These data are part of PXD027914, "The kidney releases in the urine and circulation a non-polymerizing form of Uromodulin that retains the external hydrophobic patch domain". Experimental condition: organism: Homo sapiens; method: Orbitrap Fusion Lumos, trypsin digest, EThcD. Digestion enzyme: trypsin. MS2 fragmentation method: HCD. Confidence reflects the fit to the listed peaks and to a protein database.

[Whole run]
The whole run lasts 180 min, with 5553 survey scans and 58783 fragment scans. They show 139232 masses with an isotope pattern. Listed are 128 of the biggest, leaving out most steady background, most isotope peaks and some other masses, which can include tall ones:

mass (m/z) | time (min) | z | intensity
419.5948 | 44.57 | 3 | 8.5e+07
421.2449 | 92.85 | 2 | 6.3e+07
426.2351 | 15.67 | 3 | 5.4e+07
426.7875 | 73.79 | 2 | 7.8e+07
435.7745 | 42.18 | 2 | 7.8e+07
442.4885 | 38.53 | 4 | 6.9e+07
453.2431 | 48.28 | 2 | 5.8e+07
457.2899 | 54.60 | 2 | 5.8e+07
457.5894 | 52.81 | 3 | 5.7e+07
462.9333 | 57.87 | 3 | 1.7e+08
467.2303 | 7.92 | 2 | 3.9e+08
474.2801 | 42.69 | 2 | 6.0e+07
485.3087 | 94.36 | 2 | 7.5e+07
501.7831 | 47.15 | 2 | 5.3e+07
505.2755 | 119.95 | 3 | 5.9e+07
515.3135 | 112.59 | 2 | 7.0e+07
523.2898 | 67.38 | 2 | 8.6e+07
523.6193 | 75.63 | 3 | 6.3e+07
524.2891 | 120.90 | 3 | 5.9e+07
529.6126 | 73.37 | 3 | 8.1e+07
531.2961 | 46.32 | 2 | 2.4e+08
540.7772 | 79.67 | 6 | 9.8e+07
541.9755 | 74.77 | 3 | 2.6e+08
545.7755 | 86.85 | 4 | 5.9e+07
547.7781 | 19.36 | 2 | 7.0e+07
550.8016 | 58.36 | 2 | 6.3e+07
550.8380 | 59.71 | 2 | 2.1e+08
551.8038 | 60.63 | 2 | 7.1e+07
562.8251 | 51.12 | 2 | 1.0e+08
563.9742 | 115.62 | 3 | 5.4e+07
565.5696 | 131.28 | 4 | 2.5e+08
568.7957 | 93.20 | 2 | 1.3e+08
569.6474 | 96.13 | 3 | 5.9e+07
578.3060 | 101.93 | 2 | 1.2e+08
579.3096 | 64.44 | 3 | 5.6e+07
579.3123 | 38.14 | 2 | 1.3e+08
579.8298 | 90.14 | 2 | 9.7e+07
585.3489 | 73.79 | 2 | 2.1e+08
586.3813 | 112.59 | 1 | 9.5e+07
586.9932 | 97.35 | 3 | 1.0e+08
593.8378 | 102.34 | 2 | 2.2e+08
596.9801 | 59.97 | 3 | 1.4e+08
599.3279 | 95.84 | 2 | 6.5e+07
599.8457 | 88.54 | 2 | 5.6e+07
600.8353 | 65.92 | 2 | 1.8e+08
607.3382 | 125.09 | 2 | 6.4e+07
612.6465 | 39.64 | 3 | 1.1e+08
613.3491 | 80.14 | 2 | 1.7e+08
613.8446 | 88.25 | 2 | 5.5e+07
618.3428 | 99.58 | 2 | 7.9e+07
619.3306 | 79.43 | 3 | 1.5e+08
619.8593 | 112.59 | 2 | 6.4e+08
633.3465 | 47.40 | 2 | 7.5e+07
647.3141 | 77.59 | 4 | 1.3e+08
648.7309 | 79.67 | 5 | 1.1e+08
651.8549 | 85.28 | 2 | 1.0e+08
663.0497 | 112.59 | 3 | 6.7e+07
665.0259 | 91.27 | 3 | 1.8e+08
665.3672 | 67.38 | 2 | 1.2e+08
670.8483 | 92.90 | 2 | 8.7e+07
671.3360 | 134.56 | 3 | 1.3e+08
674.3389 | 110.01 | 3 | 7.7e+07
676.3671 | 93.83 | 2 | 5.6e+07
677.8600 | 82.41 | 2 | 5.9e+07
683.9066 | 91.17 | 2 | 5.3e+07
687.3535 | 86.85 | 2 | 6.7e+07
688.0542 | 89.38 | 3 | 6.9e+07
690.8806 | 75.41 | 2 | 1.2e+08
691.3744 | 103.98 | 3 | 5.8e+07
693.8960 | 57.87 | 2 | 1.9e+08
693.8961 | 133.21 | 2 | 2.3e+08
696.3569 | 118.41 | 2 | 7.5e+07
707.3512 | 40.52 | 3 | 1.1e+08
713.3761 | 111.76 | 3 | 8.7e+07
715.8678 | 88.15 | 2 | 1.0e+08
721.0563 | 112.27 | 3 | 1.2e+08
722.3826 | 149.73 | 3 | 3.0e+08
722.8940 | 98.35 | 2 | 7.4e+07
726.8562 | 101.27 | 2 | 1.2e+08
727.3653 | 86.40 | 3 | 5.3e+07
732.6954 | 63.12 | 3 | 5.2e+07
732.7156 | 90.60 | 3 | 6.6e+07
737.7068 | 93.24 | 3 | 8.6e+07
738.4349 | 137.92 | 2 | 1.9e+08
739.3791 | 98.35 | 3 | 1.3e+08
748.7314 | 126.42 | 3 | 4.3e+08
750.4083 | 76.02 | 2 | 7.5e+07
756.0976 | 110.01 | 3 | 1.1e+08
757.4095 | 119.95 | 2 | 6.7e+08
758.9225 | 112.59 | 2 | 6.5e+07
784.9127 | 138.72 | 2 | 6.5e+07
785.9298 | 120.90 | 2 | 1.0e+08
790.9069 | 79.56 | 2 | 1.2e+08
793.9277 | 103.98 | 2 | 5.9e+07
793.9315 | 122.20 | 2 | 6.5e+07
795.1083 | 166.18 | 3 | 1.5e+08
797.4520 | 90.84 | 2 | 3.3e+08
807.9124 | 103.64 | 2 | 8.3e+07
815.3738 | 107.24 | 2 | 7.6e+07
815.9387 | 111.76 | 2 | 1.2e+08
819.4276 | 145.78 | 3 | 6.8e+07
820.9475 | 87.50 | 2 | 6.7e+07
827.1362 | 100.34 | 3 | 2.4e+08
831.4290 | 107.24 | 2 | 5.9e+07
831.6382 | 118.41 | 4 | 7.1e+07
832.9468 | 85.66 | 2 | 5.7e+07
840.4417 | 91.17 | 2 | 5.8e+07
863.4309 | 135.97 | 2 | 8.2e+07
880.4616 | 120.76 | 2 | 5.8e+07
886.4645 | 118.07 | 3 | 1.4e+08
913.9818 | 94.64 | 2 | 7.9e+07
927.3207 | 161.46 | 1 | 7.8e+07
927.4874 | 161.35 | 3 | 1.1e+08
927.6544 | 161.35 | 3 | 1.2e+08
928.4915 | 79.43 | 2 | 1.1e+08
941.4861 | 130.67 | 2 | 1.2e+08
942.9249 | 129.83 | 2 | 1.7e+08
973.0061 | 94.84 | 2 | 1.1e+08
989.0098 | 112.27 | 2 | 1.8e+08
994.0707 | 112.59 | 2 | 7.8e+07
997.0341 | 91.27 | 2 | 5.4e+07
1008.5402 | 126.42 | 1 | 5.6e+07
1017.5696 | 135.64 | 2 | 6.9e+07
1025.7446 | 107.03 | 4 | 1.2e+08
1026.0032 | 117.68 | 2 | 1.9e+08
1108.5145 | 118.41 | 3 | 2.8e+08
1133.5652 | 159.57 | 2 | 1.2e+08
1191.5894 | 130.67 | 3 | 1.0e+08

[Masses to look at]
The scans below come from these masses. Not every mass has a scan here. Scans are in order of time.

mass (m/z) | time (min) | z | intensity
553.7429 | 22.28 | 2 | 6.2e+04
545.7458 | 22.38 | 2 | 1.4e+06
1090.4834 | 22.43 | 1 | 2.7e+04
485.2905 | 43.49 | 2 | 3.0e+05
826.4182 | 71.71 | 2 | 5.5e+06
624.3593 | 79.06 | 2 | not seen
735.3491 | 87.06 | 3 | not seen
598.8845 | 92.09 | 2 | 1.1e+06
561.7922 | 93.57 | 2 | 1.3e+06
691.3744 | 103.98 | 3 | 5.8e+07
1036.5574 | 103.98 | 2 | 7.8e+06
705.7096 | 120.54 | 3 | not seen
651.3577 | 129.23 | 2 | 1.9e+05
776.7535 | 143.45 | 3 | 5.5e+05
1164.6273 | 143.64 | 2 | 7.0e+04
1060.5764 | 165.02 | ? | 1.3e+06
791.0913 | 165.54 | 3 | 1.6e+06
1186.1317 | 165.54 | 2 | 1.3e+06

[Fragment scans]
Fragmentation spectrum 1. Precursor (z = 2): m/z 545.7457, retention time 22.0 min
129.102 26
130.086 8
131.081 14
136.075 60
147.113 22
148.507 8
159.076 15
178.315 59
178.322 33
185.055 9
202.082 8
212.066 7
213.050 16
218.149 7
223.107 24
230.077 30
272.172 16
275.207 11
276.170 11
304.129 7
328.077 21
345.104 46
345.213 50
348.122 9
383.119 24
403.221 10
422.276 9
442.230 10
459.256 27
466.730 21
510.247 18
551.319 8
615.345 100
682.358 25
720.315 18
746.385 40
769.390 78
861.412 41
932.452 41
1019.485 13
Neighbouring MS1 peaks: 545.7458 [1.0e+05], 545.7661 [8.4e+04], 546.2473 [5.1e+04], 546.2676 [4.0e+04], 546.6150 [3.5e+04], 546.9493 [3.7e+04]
Annotated peaks: 129.10 is y_1-H2O, 130.09 is y_1-NH3, 147.11 is y_1, 202.08 is a_2, 212.07 is b_2-H2O, 213.05 is b_2-NH3, 230.08 is b_2, 328.08 is b_3-NH3, 345.10 is b_3, 345.21 is y_3, 442.23 is y_4-NH3, 459.26 is y_4, 615.35 is y_6, 746.39 is y_7, 861.41 is y_8
Best candidate: DNDMGVNPTK [0.99]

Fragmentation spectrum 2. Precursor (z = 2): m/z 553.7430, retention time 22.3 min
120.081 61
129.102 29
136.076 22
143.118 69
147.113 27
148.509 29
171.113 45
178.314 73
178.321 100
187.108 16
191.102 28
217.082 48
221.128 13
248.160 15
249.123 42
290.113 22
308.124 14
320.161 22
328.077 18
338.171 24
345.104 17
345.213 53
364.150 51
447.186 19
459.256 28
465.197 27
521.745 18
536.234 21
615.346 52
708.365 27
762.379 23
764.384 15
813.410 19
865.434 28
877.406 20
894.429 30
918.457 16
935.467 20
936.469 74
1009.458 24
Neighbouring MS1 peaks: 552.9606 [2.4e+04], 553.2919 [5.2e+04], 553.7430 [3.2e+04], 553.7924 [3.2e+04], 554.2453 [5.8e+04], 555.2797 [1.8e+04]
Relative to scan 1, this peptide measures about 15.99 Da heavier. Recurring here: that scan's b_3, y_1, y_3, y_4 and y_6. Moved by the same mass: that scan's y_7 to 762.38, y_8 to 877.41.
Annotated peaks: 129.10 is y_1-H2O, 147.11 is y_1, 248.16 is y_2, 328.08 is b_3-NH3, 345.10 is b_3, 345.21 is y_3, 459.26 is y_4, 521.75 is parent-CH4SO(2+), 615.35 is y_6, 762.38 is y_7, 813.41 is y_8-CH4SO, 877.41 is y_8
Best candidate: DNDM[Oxidation]GVNPTK [0.99]

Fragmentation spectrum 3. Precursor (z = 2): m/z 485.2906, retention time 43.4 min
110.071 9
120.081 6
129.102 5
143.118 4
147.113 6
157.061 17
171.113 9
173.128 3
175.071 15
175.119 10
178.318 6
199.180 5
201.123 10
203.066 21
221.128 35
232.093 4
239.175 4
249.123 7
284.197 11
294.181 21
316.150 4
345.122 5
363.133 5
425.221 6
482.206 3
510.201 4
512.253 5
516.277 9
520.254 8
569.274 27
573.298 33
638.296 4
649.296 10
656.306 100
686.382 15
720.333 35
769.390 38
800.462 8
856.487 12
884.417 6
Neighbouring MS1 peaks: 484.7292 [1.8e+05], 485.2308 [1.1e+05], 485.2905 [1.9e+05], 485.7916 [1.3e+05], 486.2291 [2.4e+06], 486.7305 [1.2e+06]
Annotated peaks: 129.10 is y_1-H2O, 143.12 is a_2, 147.11 is y_1, 171.11 is b_2, 284.20 is b_3, 516.28 is y_6, 573.30 is y_7, 686.38 is y_8, 856.49 is y_10
Best candidate: IGLIGPSGAGK [0.95]
Probable co-eluting peptide: SDISGSMFK (2+), giving 203.07 is b_2, 294.18 is y_2, 316.15 is b_3, 425.22 is y_3, 512.25 is y_4, 569.27 is y_5, 656.31 is y_6, 769.39 is y_7, 884.42 is y_8

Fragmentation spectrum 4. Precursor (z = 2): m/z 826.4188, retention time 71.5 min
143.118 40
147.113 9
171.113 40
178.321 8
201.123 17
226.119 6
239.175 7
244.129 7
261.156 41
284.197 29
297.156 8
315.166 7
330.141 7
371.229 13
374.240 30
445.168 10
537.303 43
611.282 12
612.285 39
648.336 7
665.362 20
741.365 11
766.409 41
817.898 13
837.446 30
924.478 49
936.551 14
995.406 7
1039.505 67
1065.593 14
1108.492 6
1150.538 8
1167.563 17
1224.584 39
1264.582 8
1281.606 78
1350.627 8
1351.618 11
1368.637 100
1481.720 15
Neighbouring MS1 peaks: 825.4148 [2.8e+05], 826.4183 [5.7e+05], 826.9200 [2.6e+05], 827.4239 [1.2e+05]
Annotated peaks: 143.12 is a_2, 147.11 is y_1, 171.11 is b_2, 201.12 is int. LS, 244.13 is y_2-NH3, 261.16 is y_2, 284.20 is b_3, 315.17 is int. LSGG, 330.14 is int. SGGQ, 371.23 is b_4, 374.24 is y_3, 537.30 is y_4, 648.34 is y_5-NH3, 665.36 is y_5, 741.37 is y_14(2+), 766.41 is y_6, 817.90 is parent-NH3(2+), 837.45 is y_7, 924.48 is y_8, 1039.51 is y_9, 1150.54 is y_10-NH3, 1167.56 is y_10, 1224.58 is y_11, 1264.58 is y_12-NH3, 1281.61 is y_12, 1350.63 is y_13-H2O, 1351.62 is y_13-NH3, 1368.64 is y_13, 1481.72 is y_14
Best candidate: GILSGGQDSATQYLNK [0.99]

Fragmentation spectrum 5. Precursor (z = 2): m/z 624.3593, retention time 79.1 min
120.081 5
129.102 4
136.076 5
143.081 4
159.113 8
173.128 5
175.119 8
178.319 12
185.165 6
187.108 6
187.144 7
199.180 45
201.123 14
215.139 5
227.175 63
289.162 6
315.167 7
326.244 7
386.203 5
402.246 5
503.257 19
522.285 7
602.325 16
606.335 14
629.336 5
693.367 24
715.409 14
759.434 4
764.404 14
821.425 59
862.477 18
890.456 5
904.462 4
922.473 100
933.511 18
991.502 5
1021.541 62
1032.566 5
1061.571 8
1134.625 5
Annotated peaks: 120.08 is F immonium, 173.13 is int. VT-CO, 175.12 is y_1, 199.18 is a_2, 201.12 is int. VT, 227.18 is b_2, 289.16 is y_3, 326.24 is b_3, 402.25 is y_4, 606.34 is y_6, 693.37 is y_7, 764.40 is y_8, 821.43 is y_9, 904.46 is y_10-H2O, 922.47 is y_10, 1021.54 is y_11, 1134.63 is y_12
Best candidate: ILVTGASGFIGGR [0.99]

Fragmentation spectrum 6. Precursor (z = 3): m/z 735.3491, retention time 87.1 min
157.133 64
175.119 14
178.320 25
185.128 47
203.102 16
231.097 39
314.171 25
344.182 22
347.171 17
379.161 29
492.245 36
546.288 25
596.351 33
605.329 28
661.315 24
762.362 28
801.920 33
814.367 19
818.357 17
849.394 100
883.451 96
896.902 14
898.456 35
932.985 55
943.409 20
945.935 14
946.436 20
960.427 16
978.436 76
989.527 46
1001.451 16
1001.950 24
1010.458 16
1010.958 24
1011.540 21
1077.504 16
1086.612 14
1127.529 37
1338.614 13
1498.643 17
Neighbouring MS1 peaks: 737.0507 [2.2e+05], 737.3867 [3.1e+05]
Annotated peaks: 157.13 is a_2, 175.12 is y_1, 185.13 is b_2, 314.17 is b_3, 546.29 is y_4, 661.32 is y_5, 762.36 is y_6, 818.36 is y_13(2+), 849.39 is y_7, 945.94 is y_16(2+), 946.44 is y_16(2+)+i, 960.43 is y_8-H2O, 978.44 is y_8, 1001.45 is y_17-H2O(2+), 1001.95 is y_17-NH3(2+), 1010.46 is y_17(2+), 1010.96 is y_17(2+)+i, 1077.50 is y_9, 1127.53 is b_10, 1338.61 is y_11, 1498.64 is y_12
Best candidate: ALEVGVHC[Carbamidomethyl]FNVESTDELER [0.99]

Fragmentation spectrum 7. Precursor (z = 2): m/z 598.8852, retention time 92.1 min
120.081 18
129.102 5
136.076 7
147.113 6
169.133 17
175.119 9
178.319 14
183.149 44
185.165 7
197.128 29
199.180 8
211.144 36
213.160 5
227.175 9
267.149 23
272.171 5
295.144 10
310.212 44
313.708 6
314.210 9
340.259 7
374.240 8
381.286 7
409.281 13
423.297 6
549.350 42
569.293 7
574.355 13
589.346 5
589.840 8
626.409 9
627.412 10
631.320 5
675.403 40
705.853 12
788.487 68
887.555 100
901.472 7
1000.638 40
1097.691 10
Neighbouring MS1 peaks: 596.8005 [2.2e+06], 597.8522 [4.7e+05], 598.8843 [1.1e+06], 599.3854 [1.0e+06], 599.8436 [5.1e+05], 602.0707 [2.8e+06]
Annotated peaks: 129.10 is y_1-H2O, 147.11 is y_1, 169.13 is a_2, 183.15 is int. PI-CO, 185.17 is int. IV-CO, 197.13 is b_2, 211.14 is int. PI, 213.16 is int. IV, 310.21 is b_3, 314.21 is int. VIT, 374.24 is y_4, 381.29 is a_4, 409.28 is b_4, 423.30 is int. PIVI, 549.35 is y_11(2+), 574.36 is y_6, 675.40 is y_7, 788.49 is y_8, 887.56 is y_9, 1000.64 is y_10, 1097.69 is y_11
Best candidate: VPIVITSLGAVK [0.99]

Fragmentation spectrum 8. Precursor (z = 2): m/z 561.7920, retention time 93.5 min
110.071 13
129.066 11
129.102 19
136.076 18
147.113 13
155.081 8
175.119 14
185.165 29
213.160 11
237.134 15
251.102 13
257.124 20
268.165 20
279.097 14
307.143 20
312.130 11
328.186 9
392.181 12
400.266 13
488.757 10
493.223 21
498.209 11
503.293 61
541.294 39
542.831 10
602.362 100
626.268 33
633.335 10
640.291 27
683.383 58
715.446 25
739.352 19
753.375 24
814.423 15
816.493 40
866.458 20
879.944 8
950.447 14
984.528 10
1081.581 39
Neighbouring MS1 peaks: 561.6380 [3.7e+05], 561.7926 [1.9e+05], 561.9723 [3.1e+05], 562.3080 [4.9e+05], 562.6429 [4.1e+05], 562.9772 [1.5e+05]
Annotated peaks: 129.07 is b_2, 129.10 is y_1-H2O, 147.11 is y_1, 257.12 is b_3, 307.14 is y_2, 493.22 is y_3, 640.29 is y_4, 753.38 is y_5, 866.46 is y_6
Best candidate: GAQLLFWC[Carbamidomethyl]K [0.99]
Probable co-eluting peptide: SSHWQLQTIVSQLR (3+), giving 175.12 is y_1, 312.13 is b_3, 498.21 is b_4, 503.29 is y_4, 602.36 is y_5, 626.27 is b_5, 715.45 is y_6, 739.35 is b_6, 816.49 is y_7

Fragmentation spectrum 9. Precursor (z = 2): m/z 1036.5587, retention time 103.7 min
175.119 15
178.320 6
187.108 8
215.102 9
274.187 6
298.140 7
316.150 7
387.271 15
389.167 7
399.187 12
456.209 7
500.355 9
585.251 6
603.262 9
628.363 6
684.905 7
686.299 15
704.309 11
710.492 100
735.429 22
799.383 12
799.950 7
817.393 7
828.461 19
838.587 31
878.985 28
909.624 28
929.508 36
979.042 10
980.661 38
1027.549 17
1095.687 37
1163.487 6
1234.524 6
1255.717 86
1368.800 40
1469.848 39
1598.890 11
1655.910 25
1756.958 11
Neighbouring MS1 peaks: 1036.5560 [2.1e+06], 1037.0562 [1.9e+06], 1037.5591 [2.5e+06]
Annotated peaks: 175.12 is y_1, 187.11 is a_2, 215.10 is b_2, 274.19 is y_2, 298.14 is b_3-H2O, 316.15 is b_3, 387.27 is y_3, 389.17 is int. TTGE, 399.19 is b_4-H2O, 456.21 is b_5-H2O, 500.36 is y_4, 585.25 is b_6-H2O, 603.26 is b_6, 628.36 is y_11(2+), 684.91 is y_12(2+), 686.30 is b_7-H2O, 704.31 is b_7, 710.49 is y_6, 735.43 is y_13(2+), 799.38 is b_8-H2O, 799.95 is y_14(2+), 817.39 is b_8, 828.46 is y_15(2+), 838.59 is y_7, 878.99 is y_16(2+), 909.62 is y_8, 929.51 is y_17(2+), 979.04 is y_18(2+), 980.66 is y_9, 1027.55 is parent-H2O(2+), 1095.69 is y_10, 1163.49 is b_11, 1234.52 is b_12, 1255.72 is y_11, 1368.80 is y_12, 1469.85 is y_13, 1598.89 is y_14, 1655.91 is y_15, 1756.96 is y_16
Best candidate: DVTTGETLC[Carbamidomethyl]DAAKPIILVR [0.99]

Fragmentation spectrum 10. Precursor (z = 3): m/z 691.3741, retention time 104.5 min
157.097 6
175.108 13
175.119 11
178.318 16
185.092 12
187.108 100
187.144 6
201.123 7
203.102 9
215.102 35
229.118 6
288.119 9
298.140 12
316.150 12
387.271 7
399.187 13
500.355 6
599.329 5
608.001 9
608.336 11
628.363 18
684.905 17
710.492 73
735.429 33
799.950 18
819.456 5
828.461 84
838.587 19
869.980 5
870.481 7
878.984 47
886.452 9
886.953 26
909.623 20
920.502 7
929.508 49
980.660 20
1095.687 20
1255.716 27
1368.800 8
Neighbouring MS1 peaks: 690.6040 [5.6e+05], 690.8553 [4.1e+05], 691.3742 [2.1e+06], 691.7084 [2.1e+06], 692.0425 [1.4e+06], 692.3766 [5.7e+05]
The same neutral mass as scan 9, at another charge. Recurring here: that scan's y_11(2+), y_12, y_12(2+), y_13(2+), y_14(2+), y_15(2+), y_16(2+) and y_17(2+).
Annotated peaks: 175.11 is int. TT-CO, 175.12 is y_1, 185.09 is int. TT-H2O, 187.11 is a_2, 201.12 is int. VT, 203.10 is int. TT, 215.10 is b_2, 288.12 is int. TGE, 298.14 is b_3-H2O, 316.15 is b_3, 387.27 is y_3, 399.19 is b_4-H2O, 500.36 is y_4, 628.36 is y_11(2+), 684.91 is y_12(2+), 710.49 is y_6, 735.43 is y_13(2+), 799.95 is y_14(2+), 819.46 is y_15-H2O(2+), 828.46 is y_15(2+), 838.59 is y_7, 869.98 is y_16-H2O(2+), 870.48 is y_16-H2O(2+)+i, 878.98 is y_16(2+), 909.62 is y_8, 920.50 is y_17-H2O(2+), 929.51 is y_17(2+), 980.66 is y_9, 1095.69 is y_10, 1255.72 is y_11, 1368.80 is y_12
Best candidate: DVTTGETLC[Carbamidomethyl]DAAKPIILVR [0.99]

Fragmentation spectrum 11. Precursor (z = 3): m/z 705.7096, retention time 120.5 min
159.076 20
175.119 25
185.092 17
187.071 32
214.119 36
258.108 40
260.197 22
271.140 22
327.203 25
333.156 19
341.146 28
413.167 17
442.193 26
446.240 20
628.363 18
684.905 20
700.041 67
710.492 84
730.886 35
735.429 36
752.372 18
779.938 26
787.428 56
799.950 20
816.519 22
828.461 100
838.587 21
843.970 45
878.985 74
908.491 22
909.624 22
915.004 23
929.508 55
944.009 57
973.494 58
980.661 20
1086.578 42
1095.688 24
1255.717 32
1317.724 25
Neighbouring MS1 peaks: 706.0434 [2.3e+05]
Compared with scan 9, the neutral mass is about 43.00 Da heavier. The peaks in common include scan 9's y_11, y_11(2+), y_12(2+), y_13(2+), y_14(2+), y_15(2+), y_16(2+) and y_17(2+). Moved by the same mass: scan 9's b_2 to 258.11.
Annotated peaks: 159.08 is int. TG, 175.12 is y_1, 187.07 is int. GE, 258.11 is b_2, 341.15 is b_3-H2O, 442.19 is b_4-H2O, 628.36 is y_11(2+), 684.91 is y_12(2+), 710.49 is y_6, 735.43 is y_13(2+), 799.95 is y_14(2+), 828.46 is y_15(2+), 838.59 is y_7, 878.99 is y_16(2+), 909.62 is y_8, 929.51 is y_17(2+), 980.66 is y_9, 1095.69 is y_10, 1255.72 is y_11
Best candidate: [Carbamyl]-DVTTGETLC[Carbamidomethyl]DAAKPIILVR [0.80]; something unlisted [0.20]

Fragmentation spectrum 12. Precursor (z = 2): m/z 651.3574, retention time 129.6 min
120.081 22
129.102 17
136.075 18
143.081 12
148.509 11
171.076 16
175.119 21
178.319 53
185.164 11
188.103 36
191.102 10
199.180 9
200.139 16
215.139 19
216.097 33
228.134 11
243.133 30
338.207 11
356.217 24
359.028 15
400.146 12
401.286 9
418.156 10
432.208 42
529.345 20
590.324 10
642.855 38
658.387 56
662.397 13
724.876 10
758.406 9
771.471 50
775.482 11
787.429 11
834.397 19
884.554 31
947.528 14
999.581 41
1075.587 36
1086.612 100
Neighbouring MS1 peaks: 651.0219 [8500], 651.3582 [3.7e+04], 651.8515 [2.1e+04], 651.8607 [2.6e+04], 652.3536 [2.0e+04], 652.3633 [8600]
Annotated peaks: 175.12 is y_1, 188.10 is a_2, 215.14 is int. LE-CO, 216.10 is b_2, 243.13 is int. LE, 338.21 is int. LLE-H2O, 356.22 is int. LLE, 400.15 is b_4-H2O, 401.29 is y_3, 418.16 is b_4, 529.35 is y_4, 658.39 is y_5, 771.47 is y_6, 884.55 is y_7, 999.58 is y_8, 1086.61 is y_9
Best candidate: NTSDLLEQLLR [0.99]
Probable co-eluting peptide: QVGAGDLFGLLGR (2+), giving 228.13 is b_2, 662.40 is y_6, 775.48 is y_7, 947.53 is y_9, 1075.59 is y_11

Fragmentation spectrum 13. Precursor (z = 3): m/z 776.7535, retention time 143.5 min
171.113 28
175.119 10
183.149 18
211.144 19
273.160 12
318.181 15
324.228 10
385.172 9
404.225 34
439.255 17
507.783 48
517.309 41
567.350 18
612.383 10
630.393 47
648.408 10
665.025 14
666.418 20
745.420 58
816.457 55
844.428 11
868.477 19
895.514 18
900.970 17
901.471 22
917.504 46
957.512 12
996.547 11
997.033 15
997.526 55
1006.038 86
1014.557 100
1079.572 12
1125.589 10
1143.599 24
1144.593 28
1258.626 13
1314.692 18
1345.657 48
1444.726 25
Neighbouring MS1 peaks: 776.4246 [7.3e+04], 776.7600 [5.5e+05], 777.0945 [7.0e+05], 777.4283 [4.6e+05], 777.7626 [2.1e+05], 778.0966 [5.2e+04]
Annotated peaks: 171.11 is b_2, 175.12 is y_1, 183.15 is int. PL-CO, 211.14 is int. PL, 318.18 is b_3, 324.23 is int. PLL, 385.17 is int. PTAD, 404.23 is y_3, 439.26 is int. PLLD, 507.78 is y_9(2+), 517.31 is y_4, 567.35 is int. PLLDK, 612.38 is y_5-H2O, 630.39 is y_5, 666.42 is int. PLLDKV, 745.42 is y_6, 816.46 is y_7, 844.43 is y_15(2+), 900.97 is y_16(2+), 901.47 is y_16(2+)+i, 917.50 is y_8, 957.51 is y_17(2+), 996.55 is y_9-H2O, 997.03 is y_18-H2O(2+), 997.53 is y_9-NH3, 1006.04 is y_18(2+), 1014.56 is y_9, 1079.57 is y_19(2+), 1125.59 is y_10-H2O, 1143.60 is y_10, 1144.59 is y_10+i, 1258.63 is y_11, 1314.69 is b_12, 1345.66 is y_12, 1444.73 is y_13
Best candidate: GIFPLLDKVSDEPTADLLTQR [0.50]; GLFPLLDKVSDEPTADLLTQR [0.50]
The sequence fits with Ile and with Leu.

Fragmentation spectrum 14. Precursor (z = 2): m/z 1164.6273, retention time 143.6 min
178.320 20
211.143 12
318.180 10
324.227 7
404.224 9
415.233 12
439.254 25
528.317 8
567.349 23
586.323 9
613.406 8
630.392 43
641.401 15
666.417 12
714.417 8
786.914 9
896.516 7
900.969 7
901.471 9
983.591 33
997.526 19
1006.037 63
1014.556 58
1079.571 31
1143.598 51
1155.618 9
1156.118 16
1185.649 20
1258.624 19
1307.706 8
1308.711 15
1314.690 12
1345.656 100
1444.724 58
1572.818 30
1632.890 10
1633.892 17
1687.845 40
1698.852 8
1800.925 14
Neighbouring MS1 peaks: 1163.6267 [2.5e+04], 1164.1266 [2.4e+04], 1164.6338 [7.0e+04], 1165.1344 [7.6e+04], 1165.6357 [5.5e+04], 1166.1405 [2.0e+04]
Annotated peaks: 211.14 is int. PL, 318.18 is b_3, 324.23 is int. PLL, 404.22 is y_3, 415.23 is b_4, 439.25 is int. PLLD, 528.32 is b_5, 567.35 is int. PLLDK, 613.41 is a_6, 630.39 is y_5, 641.40 is b_6, 666.42 is int. PLLDKV, 786.91 is y_14(2+), 900.97 is y_16(2+), 901.47 is y_16(2+)+i, 983.59 is b_9, 997.53 is y_9-NH3, 1006.04 is y_18(2+), 1014.56 is y_9, 1079.57 is y_19(2+), 1143.60 is y_10, 1155.62 is parent-H2O(2+), 1156.12 is parent-NH3(2+), 1185.65 is b_11, 1258.62 is y_11, 1314.69 is b_12, 1345.66 is y_12, 1444.72 is y_13, 1572.82 is y_14, 1687.85 is y_15, 1698.85 is b_16, 1800.93 is y_16
Best candidate: GIFPLLDKVSDEPTADLLTQR [0.50]; GLFPLLDKVSDEPTADLLTQR [0.50]
The sequence fits with Ile and with Leu.

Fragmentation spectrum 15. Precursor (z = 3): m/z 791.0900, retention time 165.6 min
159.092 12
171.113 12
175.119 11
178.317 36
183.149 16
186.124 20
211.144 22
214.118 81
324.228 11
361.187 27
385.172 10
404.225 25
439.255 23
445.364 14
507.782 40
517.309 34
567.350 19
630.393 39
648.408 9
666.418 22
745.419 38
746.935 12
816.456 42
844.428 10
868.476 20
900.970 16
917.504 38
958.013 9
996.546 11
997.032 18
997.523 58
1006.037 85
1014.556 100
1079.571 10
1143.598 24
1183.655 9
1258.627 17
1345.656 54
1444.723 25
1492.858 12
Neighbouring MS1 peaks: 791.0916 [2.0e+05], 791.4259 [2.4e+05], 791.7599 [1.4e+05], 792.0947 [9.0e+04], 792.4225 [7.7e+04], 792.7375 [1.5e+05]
Annotated peaks: 175.12 is y_1, 183.15 is int. PL-CO, 186.12 is a_2, 211.14 is int. PL, 214.12 is b_2, 324.23 is int. PLL, 361.19 is b_3, 385.17 is int. PTAD, 404.23 is y_3, 439.26 is int. PLLD, 507.78 is y_9(2+), 517.31 is y_4, 567.35 is int. PLLDK, 630.39 is y_5, 666.42 is int. PLLDKV, 745.42 is y_6, 816.46 is y_7, 844.43 is y_15(2+), 900.97 is y_16(2+), 917.50 is y_8, 996.55 is y_9-H2O, 997.03 is y_18-H2O(2+), 997.52 is y_9-NH3, 1006.04 is y_18(2+), 1014.56 is y_9, 1079.57 is y_19(2+), 1143.60 is y_10, 1258.63 is y_11, 1345.66 is y_12, 1444.72 is y_13
Best candidate: [Carbamyl]-GIFPLLDKVSDEPTADLLTQR [0.45]; [Carbamyl]-GLFPLLDKVSDEPTADLLTQR [0.45]
The sequence fits with Ile and with Leu.

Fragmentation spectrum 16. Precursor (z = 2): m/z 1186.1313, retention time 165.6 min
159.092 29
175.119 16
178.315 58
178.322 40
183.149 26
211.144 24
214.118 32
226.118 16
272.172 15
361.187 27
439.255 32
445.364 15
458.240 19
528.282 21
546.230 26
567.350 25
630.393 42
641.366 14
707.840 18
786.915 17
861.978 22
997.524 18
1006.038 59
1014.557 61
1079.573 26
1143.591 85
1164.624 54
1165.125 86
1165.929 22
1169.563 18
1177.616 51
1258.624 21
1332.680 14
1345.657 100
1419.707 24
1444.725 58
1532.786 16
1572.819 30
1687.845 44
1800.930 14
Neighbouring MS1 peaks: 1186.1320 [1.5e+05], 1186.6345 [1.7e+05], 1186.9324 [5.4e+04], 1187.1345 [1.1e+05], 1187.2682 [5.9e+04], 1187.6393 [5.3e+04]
Annotated peaks: 175.12 is y_1, 183.15 is int. PL-CO, 211.14 is int. PL, 214.12 is b_2, 361.19 is b_3, 439.26 is int. PLLD, 458.24 is b_4, 567.35 is int. PLLDK, 630.39 is y_5, 786.92 is y_14(2+), 997.52 is y_9-NH3, 1006.04 is y_18(2+), 1014.56 is y_9, 1079.57 is y_19(2+), 1143.59 is y_10, 1177.62 is parent-NH3(2+), 1258.62 is y_11, 1345.66 is y_12, 1444.73 is y_13, 1572.82 is y_14, 1687.85 is y_15, 1800.93 is y_16
Best candidate: [Carbamyl]-GIFPLLDKVSDEPTADLLTQR [0.40]; [Carbamyl]-GLFPLLDKVSDEPTADLLTQR [0.40]; something unlisted [0.20]
The sequence fits with Ile and with Leu.

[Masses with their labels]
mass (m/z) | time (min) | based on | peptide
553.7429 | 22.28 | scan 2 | DNDM[Oxidation]GVNPTK
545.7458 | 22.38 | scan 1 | DNDMGVNPTK
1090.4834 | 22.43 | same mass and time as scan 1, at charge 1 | DNDMGVNPTK
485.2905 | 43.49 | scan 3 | IGLIGPSGAGK
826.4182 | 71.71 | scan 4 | GILSGGQDSATQYLNK
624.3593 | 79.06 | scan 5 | ILVTGASGFIGGR
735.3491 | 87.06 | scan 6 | ALEVGVHC[Carbamidomethyl]FNVESTDELER
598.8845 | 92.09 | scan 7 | VPIVITSLGAVK
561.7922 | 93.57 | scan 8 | GAQLLFWC[Carbamidomethyl]K
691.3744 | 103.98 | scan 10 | DVTTGETLC[Carbamidomethyl]DAAKPIILVR
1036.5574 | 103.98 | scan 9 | DVTTGETLC[Carbamidomethyl]DAAKPIILVR
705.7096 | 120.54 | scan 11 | [Carbamyl]-DVTTGETLC[Carbamidomethyl]DAAKPIILVR (uncertain)
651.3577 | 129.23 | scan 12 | NTSDLLEQLLR
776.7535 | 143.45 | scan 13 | GIFPLLDKVSDEPTADLLTQR (I or L uncertain)
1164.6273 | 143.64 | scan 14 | GIFPLLDKVSDEPTADLLTQR (I or L uncertain)
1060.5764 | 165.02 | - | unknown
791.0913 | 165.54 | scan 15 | [Carbamyl]-GIFPLLDKVSDEPTADLLTQR (I or L uncertain)
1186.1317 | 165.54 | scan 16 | [Carbamyl]-GIFPLLDKVSDEPTADLLTQR (I or L uncertain)